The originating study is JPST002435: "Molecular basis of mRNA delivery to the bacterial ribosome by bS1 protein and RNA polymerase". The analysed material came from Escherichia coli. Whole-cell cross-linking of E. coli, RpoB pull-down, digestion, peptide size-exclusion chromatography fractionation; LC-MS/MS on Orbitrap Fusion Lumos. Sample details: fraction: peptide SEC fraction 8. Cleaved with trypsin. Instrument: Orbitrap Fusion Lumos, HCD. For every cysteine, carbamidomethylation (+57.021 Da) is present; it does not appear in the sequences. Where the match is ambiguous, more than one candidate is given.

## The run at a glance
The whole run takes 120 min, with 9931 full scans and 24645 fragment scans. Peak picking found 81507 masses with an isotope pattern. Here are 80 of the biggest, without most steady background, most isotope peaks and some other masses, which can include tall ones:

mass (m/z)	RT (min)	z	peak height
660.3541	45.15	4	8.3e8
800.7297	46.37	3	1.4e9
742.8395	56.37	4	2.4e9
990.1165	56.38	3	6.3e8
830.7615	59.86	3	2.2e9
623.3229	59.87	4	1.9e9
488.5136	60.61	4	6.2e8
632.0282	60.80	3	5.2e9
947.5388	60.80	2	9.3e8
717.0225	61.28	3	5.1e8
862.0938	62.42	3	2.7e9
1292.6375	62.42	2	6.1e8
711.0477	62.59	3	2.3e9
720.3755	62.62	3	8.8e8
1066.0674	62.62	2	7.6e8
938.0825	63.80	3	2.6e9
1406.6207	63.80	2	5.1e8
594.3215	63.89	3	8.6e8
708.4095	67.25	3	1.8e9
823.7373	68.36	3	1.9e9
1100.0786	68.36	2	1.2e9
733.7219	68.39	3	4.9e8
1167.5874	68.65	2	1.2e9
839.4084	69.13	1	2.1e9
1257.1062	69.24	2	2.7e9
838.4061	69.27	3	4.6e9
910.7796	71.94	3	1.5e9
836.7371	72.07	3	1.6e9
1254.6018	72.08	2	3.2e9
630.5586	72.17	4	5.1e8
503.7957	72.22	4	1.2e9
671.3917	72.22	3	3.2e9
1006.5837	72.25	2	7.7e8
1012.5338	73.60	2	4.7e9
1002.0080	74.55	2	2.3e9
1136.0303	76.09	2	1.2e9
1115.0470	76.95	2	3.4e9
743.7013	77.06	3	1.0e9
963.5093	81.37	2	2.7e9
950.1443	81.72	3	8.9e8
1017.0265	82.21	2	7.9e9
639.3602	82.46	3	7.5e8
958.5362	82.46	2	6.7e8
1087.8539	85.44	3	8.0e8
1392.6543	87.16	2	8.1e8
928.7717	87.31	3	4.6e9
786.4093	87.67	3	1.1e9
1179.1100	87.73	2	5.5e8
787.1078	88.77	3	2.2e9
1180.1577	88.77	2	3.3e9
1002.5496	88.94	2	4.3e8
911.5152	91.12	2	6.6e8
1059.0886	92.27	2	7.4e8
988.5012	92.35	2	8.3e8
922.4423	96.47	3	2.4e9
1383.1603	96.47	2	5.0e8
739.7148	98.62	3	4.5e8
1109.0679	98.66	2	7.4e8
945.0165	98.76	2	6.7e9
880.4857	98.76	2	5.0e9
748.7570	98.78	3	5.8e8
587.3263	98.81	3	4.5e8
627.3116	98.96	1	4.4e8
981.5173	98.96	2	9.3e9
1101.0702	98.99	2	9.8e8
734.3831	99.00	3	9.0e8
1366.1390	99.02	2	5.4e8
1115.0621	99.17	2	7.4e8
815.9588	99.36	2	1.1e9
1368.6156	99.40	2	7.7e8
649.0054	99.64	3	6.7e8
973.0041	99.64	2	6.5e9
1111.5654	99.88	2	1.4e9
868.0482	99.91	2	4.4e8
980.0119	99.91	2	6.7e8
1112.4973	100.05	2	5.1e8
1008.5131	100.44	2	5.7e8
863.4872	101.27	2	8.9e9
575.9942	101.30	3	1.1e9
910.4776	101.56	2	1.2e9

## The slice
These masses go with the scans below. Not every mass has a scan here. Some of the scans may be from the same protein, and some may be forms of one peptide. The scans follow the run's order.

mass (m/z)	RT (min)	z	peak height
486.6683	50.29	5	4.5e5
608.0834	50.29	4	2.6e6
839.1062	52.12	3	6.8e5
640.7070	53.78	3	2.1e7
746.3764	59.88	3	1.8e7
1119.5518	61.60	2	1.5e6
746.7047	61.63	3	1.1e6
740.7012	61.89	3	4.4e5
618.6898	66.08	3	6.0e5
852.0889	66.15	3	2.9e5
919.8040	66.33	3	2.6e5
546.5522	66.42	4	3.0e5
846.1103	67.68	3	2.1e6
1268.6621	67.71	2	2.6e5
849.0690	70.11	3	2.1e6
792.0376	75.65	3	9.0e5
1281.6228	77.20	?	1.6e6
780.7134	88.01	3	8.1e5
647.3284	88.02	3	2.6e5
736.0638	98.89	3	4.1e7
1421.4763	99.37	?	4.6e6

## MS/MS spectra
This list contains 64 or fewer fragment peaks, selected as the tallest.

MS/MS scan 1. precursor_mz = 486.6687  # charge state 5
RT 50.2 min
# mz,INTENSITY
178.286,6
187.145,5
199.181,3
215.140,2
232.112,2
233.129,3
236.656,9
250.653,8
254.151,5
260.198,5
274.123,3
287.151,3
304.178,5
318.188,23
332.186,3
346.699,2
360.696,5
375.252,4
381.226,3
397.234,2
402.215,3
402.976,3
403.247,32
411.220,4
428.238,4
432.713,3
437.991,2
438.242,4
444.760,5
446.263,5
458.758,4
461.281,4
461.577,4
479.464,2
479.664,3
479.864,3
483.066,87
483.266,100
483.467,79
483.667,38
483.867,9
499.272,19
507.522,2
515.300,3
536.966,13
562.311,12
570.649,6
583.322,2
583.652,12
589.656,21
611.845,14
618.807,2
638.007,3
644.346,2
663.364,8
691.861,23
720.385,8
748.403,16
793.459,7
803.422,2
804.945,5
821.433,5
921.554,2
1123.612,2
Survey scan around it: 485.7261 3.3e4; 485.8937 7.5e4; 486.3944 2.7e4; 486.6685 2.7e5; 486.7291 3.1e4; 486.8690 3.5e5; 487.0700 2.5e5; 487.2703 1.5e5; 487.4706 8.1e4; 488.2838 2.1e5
What each peak is:
483.27,parent-NH3 5+
483.07,parent-H2O 5+
483.47,parent-NH3 5+ isotope
483.67,parent-NH3 5+ 2nd isotope
403.25,b(3)
691.86,y(12) 2+
589.66,y(16) 3+
499.27,y(13) 3+
748.40,y(13) 2+
611.85,y(11) 2+
536.97,y(14) 3+
562.31,y(10) 2+
483.87,parent-NH3 5+ 3rd isotope
720.39,b(6)
250.65,b(4) 2+
663.36,b(5)
793.46,y(7)
570.65,y(15) 3+
804.95,y(14) 2+
446.26,y(4)
187.15,TL-CO internal
260.20,y(2)
304.18,b(2)
821.43,b(7)
360.70,b(6) 2+
461.28,y(8) 2+
461.58,y(12) 3+
458.76,b(8)-H2O 2+
411.22,b(7) 2+
375.25,a(3)
332.19,b(5) 2+
287.15,b(2)-NH3
274.12,LC internal
402.22,b(7)-H2O 2+
515.30,b(9)-H2O 2+
583.32,y(5)
215.14,TL internal
803.42,b(7)-H2O
397.23,y(7) 2+
921.55,y(8)
1123.61,y(10)
Putative peptide: FRVPYGTLLCVSDKPLHGEIK
Match confidence: high
Alternatives: nothing close
From: AMP nucleosidase (amn, P0AE13)

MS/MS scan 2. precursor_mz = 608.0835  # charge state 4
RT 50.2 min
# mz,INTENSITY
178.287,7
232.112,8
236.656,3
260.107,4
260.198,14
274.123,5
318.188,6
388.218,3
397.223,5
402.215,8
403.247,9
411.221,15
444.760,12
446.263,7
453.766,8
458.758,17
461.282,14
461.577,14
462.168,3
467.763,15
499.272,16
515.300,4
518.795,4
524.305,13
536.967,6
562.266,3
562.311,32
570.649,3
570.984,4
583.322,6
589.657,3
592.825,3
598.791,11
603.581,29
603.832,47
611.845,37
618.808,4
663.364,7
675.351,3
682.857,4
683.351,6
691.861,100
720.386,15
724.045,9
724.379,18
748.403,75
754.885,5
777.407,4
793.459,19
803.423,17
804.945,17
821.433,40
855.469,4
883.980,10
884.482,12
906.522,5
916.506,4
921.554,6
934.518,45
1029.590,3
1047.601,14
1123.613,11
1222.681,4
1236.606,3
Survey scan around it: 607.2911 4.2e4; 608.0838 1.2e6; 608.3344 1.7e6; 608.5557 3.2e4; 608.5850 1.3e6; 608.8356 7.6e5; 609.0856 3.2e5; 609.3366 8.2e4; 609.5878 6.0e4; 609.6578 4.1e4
The same neutral mass as scan 1, at another charge and at about the same time. Recurring here: scan 1's y(12) 2+, y(12) 3+, y(13) 2+, y(13) 3+, y(14) 2+, y(14) 3+, y(15) 3+ and y(16) 3+.
What each peak is:
691.86,y(12) 2+
748.40,y(13) 2+
603.83,parent-NH3 4+
934.52,b(8)
821.43,b(7)
611.85,y(11) 2+
562.31,y(10) 2+
603.58,parent-H2O 4+
793.46,y(7)
724.38,b(19) 3+ isotope
804.95,y(14) 2+
803.42,b(7)-H2O
458.76,b(8)-H2O 2+
499.27,y(13) 3+
411.22,b(7) 2+
720.39,b(6)
467.76,b(8) 2+
1047.60,b(9)
461.28,y(8) 2+
260.20,y(2)
461.58,y(12) 3+
524.31,b(9) 2+
884.48,y(16) 2+ isotope
1123.61,y(10)
883.98,y(16) 2+
724.05,b(19) 3+
403.25,b(3)
232.11,CV-CO internal
402.22,b(7)-H2O 2+
446.26,y(4)
663.36,b(5)
536.97,y(14) 3+
921.55,y(8)
683.35,y(12)-NH3 2+
583.32,y(5)
754.89,b(13) 2+
906.52,a(8)
274.12,LC internal
682.86,y(12)-H2O 2+
518.80,y(9) 2+
1222.68,y(11)
855.47,y(15) 2+
260.11,CV internal
916.51,b(8)-H2O
515.30,b(9)-H2O 2+
570.98,y(15) 3+ isotope
589.66,y(16) 3+
1029.59,b(9)-H2O
570.65,y(15) 3+
462.17,CVSD internal
Putative peptide: FRVPYGTLLCVSDKPLHGEIK
Match confidence: high
Alternatives: nothing close
From: AMP nucleosidase (amn, P0AE13)

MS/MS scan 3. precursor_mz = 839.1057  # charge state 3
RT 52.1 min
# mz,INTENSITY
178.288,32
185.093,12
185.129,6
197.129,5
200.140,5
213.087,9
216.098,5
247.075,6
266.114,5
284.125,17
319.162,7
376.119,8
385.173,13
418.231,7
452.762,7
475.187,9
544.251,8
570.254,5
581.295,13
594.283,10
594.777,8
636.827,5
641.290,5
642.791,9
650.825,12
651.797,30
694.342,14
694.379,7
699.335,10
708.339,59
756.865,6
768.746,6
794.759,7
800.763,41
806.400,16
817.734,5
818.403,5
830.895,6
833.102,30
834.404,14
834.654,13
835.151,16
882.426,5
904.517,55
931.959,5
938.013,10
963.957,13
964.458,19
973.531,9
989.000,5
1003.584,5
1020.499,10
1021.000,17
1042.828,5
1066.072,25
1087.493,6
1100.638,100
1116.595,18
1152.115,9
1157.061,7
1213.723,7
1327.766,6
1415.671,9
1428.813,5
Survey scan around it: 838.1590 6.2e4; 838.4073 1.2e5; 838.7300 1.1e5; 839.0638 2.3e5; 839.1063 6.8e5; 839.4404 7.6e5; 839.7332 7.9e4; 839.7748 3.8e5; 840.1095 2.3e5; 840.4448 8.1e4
What each peak is:
1100.64,y(10)
708.34,b(14) 2+
904.52,y(8)
800.76,y(23) 3+
651.80,b(13) 2+
833.10,parent-H2O 3+
1066.07,y(20) 2+
1116.60,y(21) 2+
284.13,b(3)
806.40,b(16) 2+
385.17,b(4)
581.30,y(5)
185.09,a(2)
699.34,b(14)-H2O 2+
938.01,y(17) 2+
642.79,b(13)-H2O 2+
1152.12,y(22) 2+
973.53,y(18) 2+
213.09,b(2)
1415.67,b(14)
594.78,b(12) 2+
544.25,b(11) 2+
694.38,y(6)
418.23,y(4)
1213.72,y(11)
452.76,y(8) 2+
319.16,y(3)
1087.49,b(11)
756.87,b(15) 2+
1327.77,y(12)
570.25,b(6)
216.10,TN internal
1428.81,y(13)
266.11,b(3)-H2O
641.29,b(7)
1003.58,y(9)
197.13,PV internal
Putative peptide: DPATGQAHTAHTNLPVPLIYVGDK
Match confidence: high
Alternatives: nothing close
From: 2,3-bisphosphoglycerate-independent phosphoglycerate mutase (gpmI, Q8XDE9)

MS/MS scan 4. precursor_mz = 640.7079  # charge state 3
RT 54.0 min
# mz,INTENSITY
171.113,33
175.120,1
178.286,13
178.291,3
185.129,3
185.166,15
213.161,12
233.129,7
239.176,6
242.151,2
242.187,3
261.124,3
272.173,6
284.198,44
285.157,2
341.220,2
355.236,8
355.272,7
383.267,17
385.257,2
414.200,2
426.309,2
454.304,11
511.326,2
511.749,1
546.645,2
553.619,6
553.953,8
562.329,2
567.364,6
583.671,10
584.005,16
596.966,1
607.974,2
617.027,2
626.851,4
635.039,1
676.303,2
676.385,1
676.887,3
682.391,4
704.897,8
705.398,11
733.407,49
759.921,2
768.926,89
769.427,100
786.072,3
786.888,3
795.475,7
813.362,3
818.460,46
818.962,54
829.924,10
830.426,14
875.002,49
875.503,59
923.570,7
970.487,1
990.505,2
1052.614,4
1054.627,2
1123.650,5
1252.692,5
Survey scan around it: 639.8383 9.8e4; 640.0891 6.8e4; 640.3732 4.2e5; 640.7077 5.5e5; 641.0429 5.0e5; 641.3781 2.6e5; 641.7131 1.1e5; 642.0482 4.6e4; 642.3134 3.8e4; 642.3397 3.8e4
What each peak is:
875.50,y(15) 2+ isotope
875.00,y(15) 2+
733.41,y(12) 2+
171.11,b(2)
584.01,y(15) 3+ isotope
454.30,b(5)
583.67,y(15) 3+
355.24,b(4)
426.31,a(5)
242.15,b(3)
175.12,y(1)
Putative peptide: IGALVRNTDLVAHERVR as its M+1 isotope
Match confidence: low
Alternatives: nothing close
From: Aldehyde oxidoreductase FAD-binding subunit PaoB (paoB, Q8X6J0), if the peptide is right

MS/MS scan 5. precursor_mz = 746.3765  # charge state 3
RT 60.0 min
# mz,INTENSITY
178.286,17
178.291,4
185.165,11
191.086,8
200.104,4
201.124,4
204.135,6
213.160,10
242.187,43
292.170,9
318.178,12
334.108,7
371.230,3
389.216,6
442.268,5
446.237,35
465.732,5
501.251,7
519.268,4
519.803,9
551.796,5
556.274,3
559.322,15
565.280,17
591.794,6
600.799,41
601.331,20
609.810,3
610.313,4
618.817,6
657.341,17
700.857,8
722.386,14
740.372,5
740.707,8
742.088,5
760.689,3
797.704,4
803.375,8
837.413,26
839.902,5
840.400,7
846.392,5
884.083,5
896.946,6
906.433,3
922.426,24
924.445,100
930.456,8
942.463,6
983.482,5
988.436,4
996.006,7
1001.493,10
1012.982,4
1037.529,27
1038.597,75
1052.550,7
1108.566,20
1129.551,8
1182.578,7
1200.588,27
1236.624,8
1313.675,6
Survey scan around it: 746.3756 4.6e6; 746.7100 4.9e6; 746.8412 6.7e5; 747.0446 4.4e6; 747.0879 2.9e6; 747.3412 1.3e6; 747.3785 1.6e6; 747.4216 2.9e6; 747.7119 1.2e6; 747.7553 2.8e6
What each peak is:
924.45,y(9)
242.19,a(3)
446.24,y(5)
1037.53,y(10)
1200.59,b(13)
837.41,y(8)
1108.57,y(11)
559.32,y(6)
722.39,y(7)
318.18,y(3)
185.17,a(2)
213.16,b(2)
1001.49,b(11)
740.71,parent-NH3 3+
1236.62,y(12)
930.46,b(10)
1129.55,b(12)
1182.58,b(13)-H2O
204.14,y(2)
1313.68,b(14)
618.82,y(12) 2+
389.22,y(4)
442.27,b(5)
983.48,b(11)-H2O
740.37,parent-H2O 3+
1012.98,y(21) 2+
201.12,IS internal
519.27,y(10) 2+
200.10,AQ internal
610.31,y(12)-H2O 2+ isotope
906.43,y(9)-H2O
609.81,y(12)-H2O 2+
371.23,b(4)
Putative peptide: VIGTATSENGAQAISDYLGANGK
Match confidence: high
Alternatives: nothing close
From: 3-oxoacyl-[acyl-carrier-protein] reductase FabG (fabG, P0AEK2)

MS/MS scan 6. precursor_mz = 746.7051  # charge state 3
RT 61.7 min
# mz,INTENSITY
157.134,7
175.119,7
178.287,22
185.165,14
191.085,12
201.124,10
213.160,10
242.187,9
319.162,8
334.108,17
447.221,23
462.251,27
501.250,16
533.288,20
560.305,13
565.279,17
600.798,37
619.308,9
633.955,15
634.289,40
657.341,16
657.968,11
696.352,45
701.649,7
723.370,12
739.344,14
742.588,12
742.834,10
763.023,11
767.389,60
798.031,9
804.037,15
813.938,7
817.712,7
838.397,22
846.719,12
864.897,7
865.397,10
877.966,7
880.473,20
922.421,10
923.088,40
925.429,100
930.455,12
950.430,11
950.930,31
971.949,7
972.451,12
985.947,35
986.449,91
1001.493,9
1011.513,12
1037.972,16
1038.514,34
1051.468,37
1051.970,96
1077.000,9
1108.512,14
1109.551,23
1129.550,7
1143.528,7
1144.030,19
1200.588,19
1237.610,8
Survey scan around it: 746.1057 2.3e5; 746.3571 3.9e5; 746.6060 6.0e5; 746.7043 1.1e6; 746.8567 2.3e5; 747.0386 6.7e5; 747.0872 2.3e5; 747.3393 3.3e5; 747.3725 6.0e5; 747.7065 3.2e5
Compared with scan 5, the neutral mass is about 0.99 Da heavier. The peaks in common include scan 5's b(2), b(10), b(11), b(12) and b(13). Shifted by that mass: that scan's y(3) to 319.16, y(5) to 447.22, y(6) to 560.31, y(7) to 723.37, y(8) to 838.40.
What each peak is:
925.43,y(9)
1038.51,y(10)
447.22,y(5)
1109.55,y(11)
838.40,y(8)
1200.59,b(13)
185.17,a(2)
560.31,y(6)
723.37,y(7)
930.46,b(10)
213.16,b(2)
242.19,a(3)
619.31,y(12) 2+
1001.49,b(11)
319.16,y(3)
1237.61,y(12)
1129.55,b(12)
Putative peptide: VIGTATSENGAQAISDYLGAN[Deamidated]GK
Match confidence: fairly high
Alternatives: nothing close
From: 3-oxoacyl-[acyl-carrier-protein] reductase FabG (fabG, P0AEK2)

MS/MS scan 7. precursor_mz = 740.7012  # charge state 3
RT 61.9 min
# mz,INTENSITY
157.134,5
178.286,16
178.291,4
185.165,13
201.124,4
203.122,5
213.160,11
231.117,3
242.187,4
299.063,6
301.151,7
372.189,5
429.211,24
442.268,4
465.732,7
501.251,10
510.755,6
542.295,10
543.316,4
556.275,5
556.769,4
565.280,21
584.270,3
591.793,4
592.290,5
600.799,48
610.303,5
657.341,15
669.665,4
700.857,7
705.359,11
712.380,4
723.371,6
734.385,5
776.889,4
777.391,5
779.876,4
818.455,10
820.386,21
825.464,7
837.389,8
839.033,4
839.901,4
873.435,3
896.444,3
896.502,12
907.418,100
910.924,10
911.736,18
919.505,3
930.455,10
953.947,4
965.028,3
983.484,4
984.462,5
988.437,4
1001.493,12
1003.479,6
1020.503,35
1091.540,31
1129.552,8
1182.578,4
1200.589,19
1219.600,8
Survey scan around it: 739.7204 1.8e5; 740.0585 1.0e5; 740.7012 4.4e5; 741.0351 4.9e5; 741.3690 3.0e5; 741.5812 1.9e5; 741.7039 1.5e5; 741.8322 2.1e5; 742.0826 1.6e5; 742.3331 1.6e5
Compared with scan 5, the neutral mass is about 17.03 Da lighter. The peaks in common include that scan's b(2), b(5), b(10), b(11), b(12) and b(13). Shifted by that mass: scan 5's y(3) to 301.15, y(4) to 372.19, y(5) to 429.21, y(6) to 542.30, y(7) to 705.36.
What each peak is:
907.42,y(9)
1020.50,y(10)
1091.54,y(11)
429.21,y(5)
820.39,y(8)
1200.59,b(13)
185.17,a(2)
1001.49,b(11)
705.36,y(7)
213.16,b(2)
930.46,b(10)
542.30,y(6)
1219.60,y(12)
1129.55,b(12)
301.15,y(3)
1003.48,y(10)-NH3
510.76,y(10) 2+
610.30,y(12) 2+
984.46,b(11)-NH3
372.19,y(4)
1182.58,b(13)-H2O
983.48,b(11)-H2O
242.19,a(3)
442.27,b(5)
543.32,b(6)
201.12,IS internal
873.44,b(9)
Putative peptide: VIGTATSENGAQAISDYLGAN[Ammonia-loss]GK
Match confidence: medium
Alternatives: nothing close
From: 3-oxoacyl-[acyl-carrier-protein] reductase FabG (fabG, P0AEK2), if the peptide is right

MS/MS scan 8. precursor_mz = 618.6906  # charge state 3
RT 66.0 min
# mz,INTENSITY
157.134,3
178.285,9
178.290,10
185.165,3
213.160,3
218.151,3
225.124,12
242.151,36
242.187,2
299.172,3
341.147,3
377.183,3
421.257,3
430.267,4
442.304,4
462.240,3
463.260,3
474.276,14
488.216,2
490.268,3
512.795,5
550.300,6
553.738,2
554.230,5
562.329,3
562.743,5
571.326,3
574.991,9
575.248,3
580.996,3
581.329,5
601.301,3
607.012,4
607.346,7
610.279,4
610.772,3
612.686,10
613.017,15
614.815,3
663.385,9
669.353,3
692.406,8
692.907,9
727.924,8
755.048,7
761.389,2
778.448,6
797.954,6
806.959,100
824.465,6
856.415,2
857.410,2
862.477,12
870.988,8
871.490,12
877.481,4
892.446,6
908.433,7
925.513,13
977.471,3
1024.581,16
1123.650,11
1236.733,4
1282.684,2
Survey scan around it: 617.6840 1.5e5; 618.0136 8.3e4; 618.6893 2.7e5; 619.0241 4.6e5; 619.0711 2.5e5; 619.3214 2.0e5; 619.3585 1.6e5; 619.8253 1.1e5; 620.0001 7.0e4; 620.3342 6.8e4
What each peak is:
806.96,y(15) 2+
242.15,b(2)
1024.58,y(9)
613.02,parent-NH3 3+
925.51,y(8)
862.48,y(16)-NH3 2+
871.49,y(16) 2+ isotope
225.12,b(2)-NH3
1123.65,y(10)
612.69,parent-H2O 3+
692.91,y(12) 2+ isotope
727.92,y(13) 2+
870.99,y(16) 2+
692.41,y(12) 2+
824.47,y(7)
797.95,y(15)-H2O 2+
778.45,y(14) 2+
512.80,y(9) 2+
581.33,y(16) 3+ isotope
1236.73,y(11)
299.17,b(3)
185.17,LV-CO internal
562.33,y(10) 2+
581.00,y(16) 3+
218.15,y(2)
463.26,y(8) 2+
377.18,GTAF internal
213.16,LV internal
601.30,b(6)-NH3
1282.68,b(12)
Putative peptide: LQGTAFLVVTHDLQLAK
Match confidence: high
Alternatives: nothing close
From: Lipoprotein-releasing system ATP-binding protein LolD (lolD, Q8X8E3)

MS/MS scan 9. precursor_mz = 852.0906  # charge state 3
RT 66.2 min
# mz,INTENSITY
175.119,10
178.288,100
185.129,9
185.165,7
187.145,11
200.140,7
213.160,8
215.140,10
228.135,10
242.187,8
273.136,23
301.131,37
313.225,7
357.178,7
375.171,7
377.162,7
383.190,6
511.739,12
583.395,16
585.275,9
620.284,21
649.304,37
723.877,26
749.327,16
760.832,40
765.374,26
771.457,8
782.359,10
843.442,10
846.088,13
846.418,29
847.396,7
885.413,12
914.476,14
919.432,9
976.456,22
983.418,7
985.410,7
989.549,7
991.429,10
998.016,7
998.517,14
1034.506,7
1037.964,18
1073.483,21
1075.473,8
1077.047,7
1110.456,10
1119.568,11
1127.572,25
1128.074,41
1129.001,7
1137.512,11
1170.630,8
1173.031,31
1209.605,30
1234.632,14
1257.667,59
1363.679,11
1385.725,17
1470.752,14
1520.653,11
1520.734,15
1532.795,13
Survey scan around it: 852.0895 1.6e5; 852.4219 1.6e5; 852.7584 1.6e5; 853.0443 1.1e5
What each peak is:
1257.67,y(10)
1128.07,y(19) 2+ isotope
649.30,b(11) 2+
301.13,b(2)
846.42,parent-NH3 3+
1127.57,y(19) 2+
273.14,a(2)
1385.73,y(11)
914.48,y(7)
998.52,y(16) 2+ isotope
846.09,parent-H2O 3+
1532.80,y(12)
511.74,b(9) 2+
885.41,b(8)
175.12,y(1)
585.28,b(10) 2+
998.02,y(16) 2+
1077.05,y(18) 2+
357.18,TGTP internal
Putative peptide: HYTGTPVEHFQPFVLFTNYTR
Match confidence: fairly high
Alternatives: nothing close
From: AMP nucleosidase (amn, P0AE13)

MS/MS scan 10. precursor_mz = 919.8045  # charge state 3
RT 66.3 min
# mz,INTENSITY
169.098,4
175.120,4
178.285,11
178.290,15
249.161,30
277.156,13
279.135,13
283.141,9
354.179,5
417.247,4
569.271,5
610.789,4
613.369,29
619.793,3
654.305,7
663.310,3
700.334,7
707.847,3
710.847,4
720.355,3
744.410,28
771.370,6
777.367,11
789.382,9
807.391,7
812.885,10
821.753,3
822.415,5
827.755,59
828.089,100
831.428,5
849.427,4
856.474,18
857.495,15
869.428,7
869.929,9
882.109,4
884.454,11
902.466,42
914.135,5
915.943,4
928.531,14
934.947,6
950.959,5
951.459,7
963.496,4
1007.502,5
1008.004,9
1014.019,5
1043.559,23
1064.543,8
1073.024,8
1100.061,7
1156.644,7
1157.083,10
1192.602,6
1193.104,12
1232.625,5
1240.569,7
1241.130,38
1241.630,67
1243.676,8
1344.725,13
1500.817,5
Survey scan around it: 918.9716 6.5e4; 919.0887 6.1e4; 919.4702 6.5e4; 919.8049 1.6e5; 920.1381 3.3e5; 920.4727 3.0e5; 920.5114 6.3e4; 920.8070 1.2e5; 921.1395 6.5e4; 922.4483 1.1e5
What each peak is:
828.09,y(24) 3+ isotope
1241.63,y(24) 2+ isotope
827.76,y(24) 3+
1241.13,y(24) 2+
249.16,a(2)
613.37,y(5)
744.41,y(6)
1043.56,y(9)
857.50,y(7)
928.53,y(8)
277.16,b(2)
1344.73,y(12)
1193.10,y(23) 2+ isotope
1157.08,y(22) 2+
1008.00,b(20) 2+ isotope
283.14,PAN internal
1243.68,y(11)
1064.54,y(20) 2+
1073.02,b(21) 2+
1240.57,b(12)-NH3
1100.06,y(21) 2+
1156.64,y(10)
951.46,b(19) 2+ isotope
1192.60,y(23) 2+
1007.50,b(20) 2+
950.96,b(19) 2+
1500.82,y(14)
354.18,PANA internal
914.14,parent-NH3 3+
1232.63,y(24)-NH3 2+
1014.02,y(19) 2+
175.12,y(1)
882.11,y(25) 3+
963.50,y(18) 2+
417.25,y(3)
Putative peptide: LYPANATTNSSHGVTSIDAIMPVLER
Match confidence: high
Alternatives: nothing close
From: Dihydroorotase (pyrC, P05020)

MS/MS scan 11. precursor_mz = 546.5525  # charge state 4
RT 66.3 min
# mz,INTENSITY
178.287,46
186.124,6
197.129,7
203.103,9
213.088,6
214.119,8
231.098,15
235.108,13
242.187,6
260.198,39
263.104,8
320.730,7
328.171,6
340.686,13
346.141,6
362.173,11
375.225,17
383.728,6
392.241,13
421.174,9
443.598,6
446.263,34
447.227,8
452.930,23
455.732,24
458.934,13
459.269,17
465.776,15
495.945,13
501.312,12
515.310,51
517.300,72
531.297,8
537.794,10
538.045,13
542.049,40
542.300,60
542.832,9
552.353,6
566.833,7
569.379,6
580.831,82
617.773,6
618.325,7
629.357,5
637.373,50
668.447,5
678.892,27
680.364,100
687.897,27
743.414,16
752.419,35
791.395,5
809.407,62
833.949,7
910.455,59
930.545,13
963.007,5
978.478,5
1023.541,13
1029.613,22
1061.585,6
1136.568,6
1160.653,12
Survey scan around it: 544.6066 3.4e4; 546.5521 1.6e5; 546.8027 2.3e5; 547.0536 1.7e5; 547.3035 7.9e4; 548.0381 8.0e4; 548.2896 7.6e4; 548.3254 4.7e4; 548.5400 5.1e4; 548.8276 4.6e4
What each peak is:
680.36,y(6)
580.83,b(10) 2+
517.30,y(5)
809.41,y(7)
542.30,parent-NH3 4+
910.46,y(8)
515.31,b(9) 2+
637.37,b(11) 2+
542.05,parent-H2O 4+
260.20,y(2)
752.42,b(13) 2+
446.26,y(4)
687.90,b(12) 2+
678.89,b(12)-H2O 2+
455.73,y(8) 2+
1029.61,b(9)
375.23,y(3)
459.27,b(12) 3+ isotope
743.41,b(13)-H2O 2+
231.10,TE internal
465.78,b(8) 2+
458.93,b(12) 3+
392.24,b(7) 2+
930.55,b(8)
1023.54,y(9)
340.69,y(6) 2+
235.11,YA internal
1160.65,b(10)
362.17,VDF internal
421.17,YAAD internal
203.10,TE-CO internal
263.10,DF internal
214.12,VN internal
618.33,y(11)-H2O 2+
833.95,b(14) 2+
1136.57,y(10)-H2O
186.12,VN-CO internal
213.09,TE-H2O internal
383.73,b(7)-NH3 2+
552.35,b(5)-NH3
569.38,b(5)
242.19,y(2)-H2O
668.45,b(6)
791.40,y(7)-H2O
Putative peptide: KKVVNVDFVMLTEYAADIK
Match confidence: high
Alternatives: nothing close
From: 2,3-bisphosphoglycerate-independent phosphoglycerate mutase (gpmI, Q8XDE9)

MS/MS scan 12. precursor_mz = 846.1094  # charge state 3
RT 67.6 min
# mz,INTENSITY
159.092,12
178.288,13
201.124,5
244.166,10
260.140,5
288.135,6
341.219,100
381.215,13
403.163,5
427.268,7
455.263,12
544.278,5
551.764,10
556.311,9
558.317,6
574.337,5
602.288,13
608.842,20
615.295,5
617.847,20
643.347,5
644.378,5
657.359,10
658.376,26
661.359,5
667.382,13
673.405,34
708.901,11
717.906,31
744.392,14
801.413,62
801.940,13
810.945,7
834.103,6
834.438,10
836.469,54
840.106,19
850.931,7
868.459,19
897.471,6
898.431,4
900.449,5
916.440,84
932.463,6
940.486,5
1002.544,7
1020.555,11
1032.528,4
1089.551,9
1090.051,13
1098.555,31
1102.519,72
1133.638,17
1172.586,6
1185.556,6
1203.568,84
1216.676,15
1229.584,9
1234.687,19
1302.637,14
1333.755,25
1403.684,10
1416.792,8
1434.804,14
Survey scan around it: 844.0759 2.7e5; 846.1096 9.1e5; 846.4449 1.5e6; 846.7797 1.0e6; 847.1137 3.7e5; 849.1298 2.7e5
What each peak is:
341.22,y(3)
1203.57,y(11)
916.44,y(9)
1102.52,y(10)
801.41,y(8)
836.47,b(7)
673.41,b(6)
717.91,b(13) 2+
1098.56,b(20) 2+
658.38,b(12)-H2O 2+
1333.76,b(12)
617.85,b(11) 2+
608.84,b(11)-H2O 2+
1234.69,b(11)
868.46,b(15) 2+
840.11,parent-H2O 3+
1133.64,b(10)
1216.68,b(11)-H2O
1302.64,y(12)
744.39,y(7)
1434.80,b(13)
1090.05,b(20)-NH3 2+
667.38,b(12) 2+
602.29,y(11) 2+
801.94,b(14)-H2O 2+
159.09,immonium W
455.26,y(4)
708.90,b(13)-H2O 2+
1020.56,b(9)
244.17,y(2)
657.36,y(6)
551.76,y(10) 2+
1403.68,y(13)
556.31,y(5)
1089.55,b(20)-H2O 2+
1416.79,b(13)-H2O
427.27,b(4)
810.95,b(14) 2+
850.93,y(16) 2+
1002.54,b(9)-H2O
932.46,y(17) 2+
558.32,b(10)-H2O 2+
1185.56,y(11)-H2O
288.14,TW internal
403.16,TWD internal
574.34,b(5)
260.14,TW-CO internal
940.49,b(17) 2+
201.12,SL internal
1032.53,b(19)-H2O 2+
898.43,y(9)-H2O
Putative peptide: KQGLFVYPSLTVTWDGSTTNPPK
Match confidence: high
Alternatives: nothing close
From: AMP nucleosidase (amn, P0AE13)

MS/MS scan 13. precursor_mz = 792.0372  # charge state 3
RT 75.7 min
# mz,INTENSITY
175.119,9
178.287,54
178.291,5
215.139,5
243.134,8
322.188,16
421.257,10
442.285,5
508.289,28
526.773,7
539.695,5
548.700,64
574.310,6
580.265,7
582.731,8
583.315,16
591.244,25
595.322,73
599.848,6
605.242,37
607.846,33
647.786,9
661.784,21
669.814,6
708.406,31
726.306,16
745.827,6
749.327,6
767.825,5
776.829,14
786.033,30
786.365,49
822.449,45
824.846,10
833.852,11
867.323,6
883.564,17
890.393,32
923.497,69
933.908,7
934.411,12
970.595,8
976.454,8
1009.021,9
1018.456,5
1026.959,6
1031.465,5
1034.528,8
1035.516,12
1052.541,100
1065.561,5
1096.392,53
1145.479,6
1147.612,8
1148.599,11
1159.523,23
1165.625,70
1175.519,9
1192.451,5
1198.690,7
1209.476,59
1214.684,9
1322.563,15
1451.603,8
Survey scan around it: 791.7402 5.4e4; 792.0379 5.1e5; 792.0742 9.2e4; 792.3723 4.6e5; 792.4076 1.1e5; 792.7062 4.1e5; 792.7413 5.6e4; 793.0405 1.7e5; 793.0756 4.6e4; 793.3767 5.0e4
What each peak is:
1052.54,y(9)
595.32,y(5)
1165.63,y(10)
923.50,y(8)
548.70,b(8) 2+
1209.48,b(9)
1096.39,b(8)
786.37,parent-NH3 3+
822.45,y(7)
605.24,b(9) 2+
890.39,b(14) 2+
708.41,y(6)
786.03,parent-H2O 3+
508.29,y(4)
661.78,b(10) 2+
322.19,y(2)
583.32,y(10) 2+
726.31,b(11) 2+
1322.56,b(10)
776.83,b(12) 2+
934.41,b(15) 2+ isotope
1035.52,y(9)-NH3
833.85,b(13) 2+
1148.60,y(10)-NH3
824.85,b(13)-H2O 2+
421.26,y(3)
175.12,y(1)
1147.61,y(10)-H2O
1034.53,y(9)-H2O
243.13,IE internal
1451.60,b(11)
526.77,y(9) 2+
933.91,b(15) 2+
867.32,b(6)
574.31,y(10)-H2O 2+
1145.48,b(9)-CH4SO
1026.96,b(17) 2+
1018.46,b(17)-NH3 2+
215.14,IE-CO internal
767.83,b(12)-H2O 2+
1192.45,b(9)-NH3
539.70,b(8)-H2O 2+
Putative peptide: M[Oxidation]KDEEW[Dioxidation]NDIIETNLSSVFR
Match confidence: fairly high
Alternatives: nothing close
From: 3-oxoacyl-[acyl-carrier-protein] reductase FabG (fabG, P0AEK2)

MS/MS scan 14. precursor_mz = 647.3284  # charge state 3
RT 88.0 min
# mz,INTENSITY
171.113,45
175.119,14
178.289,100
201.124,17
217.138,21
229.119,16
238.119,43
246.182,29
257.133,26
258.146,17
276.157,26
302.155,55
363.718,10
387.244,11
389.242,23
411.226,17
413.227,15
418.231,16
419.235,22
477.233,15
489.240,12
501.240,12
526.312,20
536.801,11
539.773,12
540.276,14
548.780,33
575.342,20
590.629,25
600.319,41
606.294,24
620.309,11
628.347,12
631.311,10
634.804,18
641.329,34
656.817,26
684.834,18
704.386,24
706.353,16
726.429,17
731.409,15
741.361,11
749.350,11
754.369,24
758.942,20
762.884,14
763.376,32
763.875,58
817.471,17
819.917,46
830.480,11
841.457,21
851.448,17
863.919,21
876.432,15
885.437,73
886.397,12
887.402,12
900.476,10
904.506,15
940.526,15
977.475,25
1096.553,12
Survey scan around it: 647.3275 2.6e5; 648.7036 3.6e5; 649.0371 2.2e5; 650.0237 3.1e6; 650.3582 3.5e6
What each peak is:
885.44,y(16) 2+
763.88,y(14) 2+ isotope
302.16,b(3)
819.92,y(15) 2+
171.11,b(2)
641.33,parent-H2O 3+
763.38,y(14) 2+
656.82,y(12) 2+
276.16,y(2)
590.63,y(16) 3+
606.29,y(11) 2+
704.39,y(6)
754.37,y(14)-H2O 2+
389.24,y(3)
575.34,y(5)
258.15,y(2)-H2O
817.47,y(7)
706.35,y(13) 2+
904.51,y(8)
876.43,y(16)-H2O 2+
628.35,b(6)
536.80,y(10) 2+
Putative peptide: GLMLNVTDPASIESVLEK with an aluminium ion in place of three protons (+23.958 Da) (unlocalised)
Match confidence: fairly high
Alternatives: nothing close
From: 3-oxoacyl-[acyl-carrier-protein] reductase FabG (fabG, P0AEK2)

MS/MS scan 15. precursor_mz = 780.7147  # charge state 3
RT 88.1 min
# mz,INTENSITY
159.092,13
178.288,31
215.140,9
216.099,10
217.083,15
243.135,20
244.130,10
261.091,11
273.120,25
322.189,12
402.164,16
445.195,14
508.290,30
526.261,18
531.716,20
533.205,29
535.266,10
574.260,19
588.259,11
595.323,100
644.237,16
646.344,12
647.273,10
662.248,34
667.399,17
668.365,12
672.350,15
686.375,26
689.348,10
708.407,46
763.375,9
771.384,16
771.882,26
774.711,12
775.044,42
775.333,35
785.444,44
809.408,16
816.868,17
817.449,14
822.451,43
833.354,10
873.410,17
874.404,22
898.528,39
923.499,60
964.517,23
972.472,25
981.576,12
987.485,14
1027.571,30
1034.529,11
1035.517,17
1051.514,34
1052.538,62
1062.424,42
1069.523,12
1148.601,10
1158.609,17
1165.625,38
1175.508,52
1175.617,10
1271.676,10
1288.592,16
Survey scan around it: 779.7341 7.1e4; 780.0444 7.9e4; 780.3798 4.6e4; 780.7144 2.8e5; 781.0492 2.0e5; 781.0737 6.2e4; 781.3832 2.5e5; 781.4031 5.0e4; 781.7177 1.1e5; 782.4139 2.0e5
What each peak is: none made
Putative peptide: not identified

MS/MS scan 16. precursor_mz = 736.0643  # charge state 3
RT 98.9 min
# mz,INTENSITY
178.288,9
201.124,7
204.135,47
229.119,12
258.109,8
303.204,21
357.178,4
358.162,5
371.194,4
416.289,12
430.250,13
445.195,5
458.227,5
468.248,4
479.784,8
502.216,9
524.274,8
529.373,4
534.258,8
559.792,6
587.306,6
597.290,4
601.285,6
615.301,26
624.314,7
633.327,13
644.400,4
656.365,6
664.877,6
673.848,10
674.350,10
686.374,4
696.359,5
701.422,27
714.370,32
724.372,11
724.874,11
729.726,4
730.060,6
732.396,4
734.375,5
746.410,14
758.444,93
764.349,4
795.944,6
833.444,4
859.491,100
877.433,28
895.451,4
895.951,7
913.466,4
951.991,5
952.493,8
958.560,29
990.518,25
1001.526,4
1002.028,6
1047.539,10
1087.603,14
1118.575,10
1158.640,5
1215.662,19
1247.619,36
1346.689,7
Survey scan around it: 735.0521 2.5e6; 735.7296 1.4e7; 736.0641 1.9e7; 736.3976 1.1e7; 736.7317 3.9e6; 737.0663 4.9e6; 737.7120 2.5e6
What each peak is: none made
Putative peptide: unidentified
Some peaks fit a peptide that may have been co-isolated: LDESGIVYIGAEVTGGDILVGK/3 at m/z 735.73, with y(2) 204.14, b(2) 229.12, y(3) 303.20, b(3) 358.16, y(4) 416.29, b(4) 445.20, b(5) 502.22, y(5) 529.37, b(6) 615.30, y(6) 644.40, y(7) 701.42, b(7) 714.37, y(8) 758.44, y(9) 859.49, b(8) 877.43, y(10) 958.56, b(9) 990.52, b(10) 1047.54, y(11) 1087.60, b(11) 1118.58, y(12) 1158.64, y(13) 1215.66, b(12) 1247.62, b(13) 1346.69

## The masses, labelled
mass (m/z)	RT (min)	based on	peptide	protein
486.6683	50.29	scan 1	FRVPYGTLLCVSDKPLHGEIK	amn
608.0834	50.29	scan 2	FRVPYGTLLCVSDKPLHGEIK	amn
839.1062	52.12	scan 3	DPATGQAHTAHTNLPVPLIYVGDK	gpmI
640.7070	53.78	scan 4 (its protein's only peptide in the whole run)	IGALVRNTDLVAHERVR as its M+1 isotope (only a guess)	paoB, if the peptide is right (rests on one peptide)
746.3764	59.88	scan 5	VIGTATSENGAQAISDYLGANGK	fabG
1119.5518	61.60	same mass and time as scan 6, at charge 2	VIGTATSENGAQAISDYLGAN[Deamidated]GK	fabG
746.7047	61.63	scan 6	VIGTATSENGAQAISDYLGAN[Deamidated]GK	fabG
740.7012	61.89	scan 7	VIGTATSENGAQAISDYLGAN[Ammonia-loss]GK (uncertain)	fabG, if the peptide is right
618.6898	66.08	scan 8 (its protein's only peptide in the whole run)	LQGTAFLVVTHDLQLAK	lolD (rests on one peptide)
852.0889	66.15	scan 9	HYTGTPVEHFQPFVLFTNYTR	amn
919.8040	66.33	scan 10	LYPANATTNSSHGVTSIDAIMPVLER	pyrC
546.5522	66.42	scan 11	KKVVNVDFVMLTEYAADIK	gpmI
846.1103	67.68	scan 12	KQGLFVYPSLTVTWDGSTTNPPK	amn
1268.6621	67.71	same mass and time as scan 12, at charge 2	KQGLFVYPSLTVTWDGSTTNPPK	amn
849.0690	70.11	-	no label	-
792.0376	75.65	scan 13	M[Oxidation]KDEEW[Dioxidation]NDIIETNLSSVFR	fabG
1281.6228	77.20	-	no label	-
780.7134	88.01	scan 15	no label	-
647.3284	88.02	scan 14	GLMLNVTDPASIESVLEK plus an aluminium ion in place of three protons (+23.958 Da), site not determined	fabG
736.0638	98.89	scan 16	no label	-
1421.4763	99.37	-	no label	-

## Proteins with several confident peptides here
- Scans 1, 2, 9 and 12: 3 peptides of AMP nucleosidase (amn, P0AE13). These scans cover residues 48-70, 188-208 and 416-436 of its 484 residues.
- Scans 3 and 11: 2 peptides of 2,3-bisphosphoglycerate-independent phosphoglycerate mutase (gpmI, Q8XDE9). These scans cover residues 285-303 and 453-476 of its 514 residues.
- Scans 5, 6, 13 and 14: 3 peptides of 3-oxoacyl-[acyl-carrier-protein] reductase FabG (fabG, P0AEK2). These scans cover residues 32-72 and 98-116 of its 244 residues. Scan 7 may belong here too.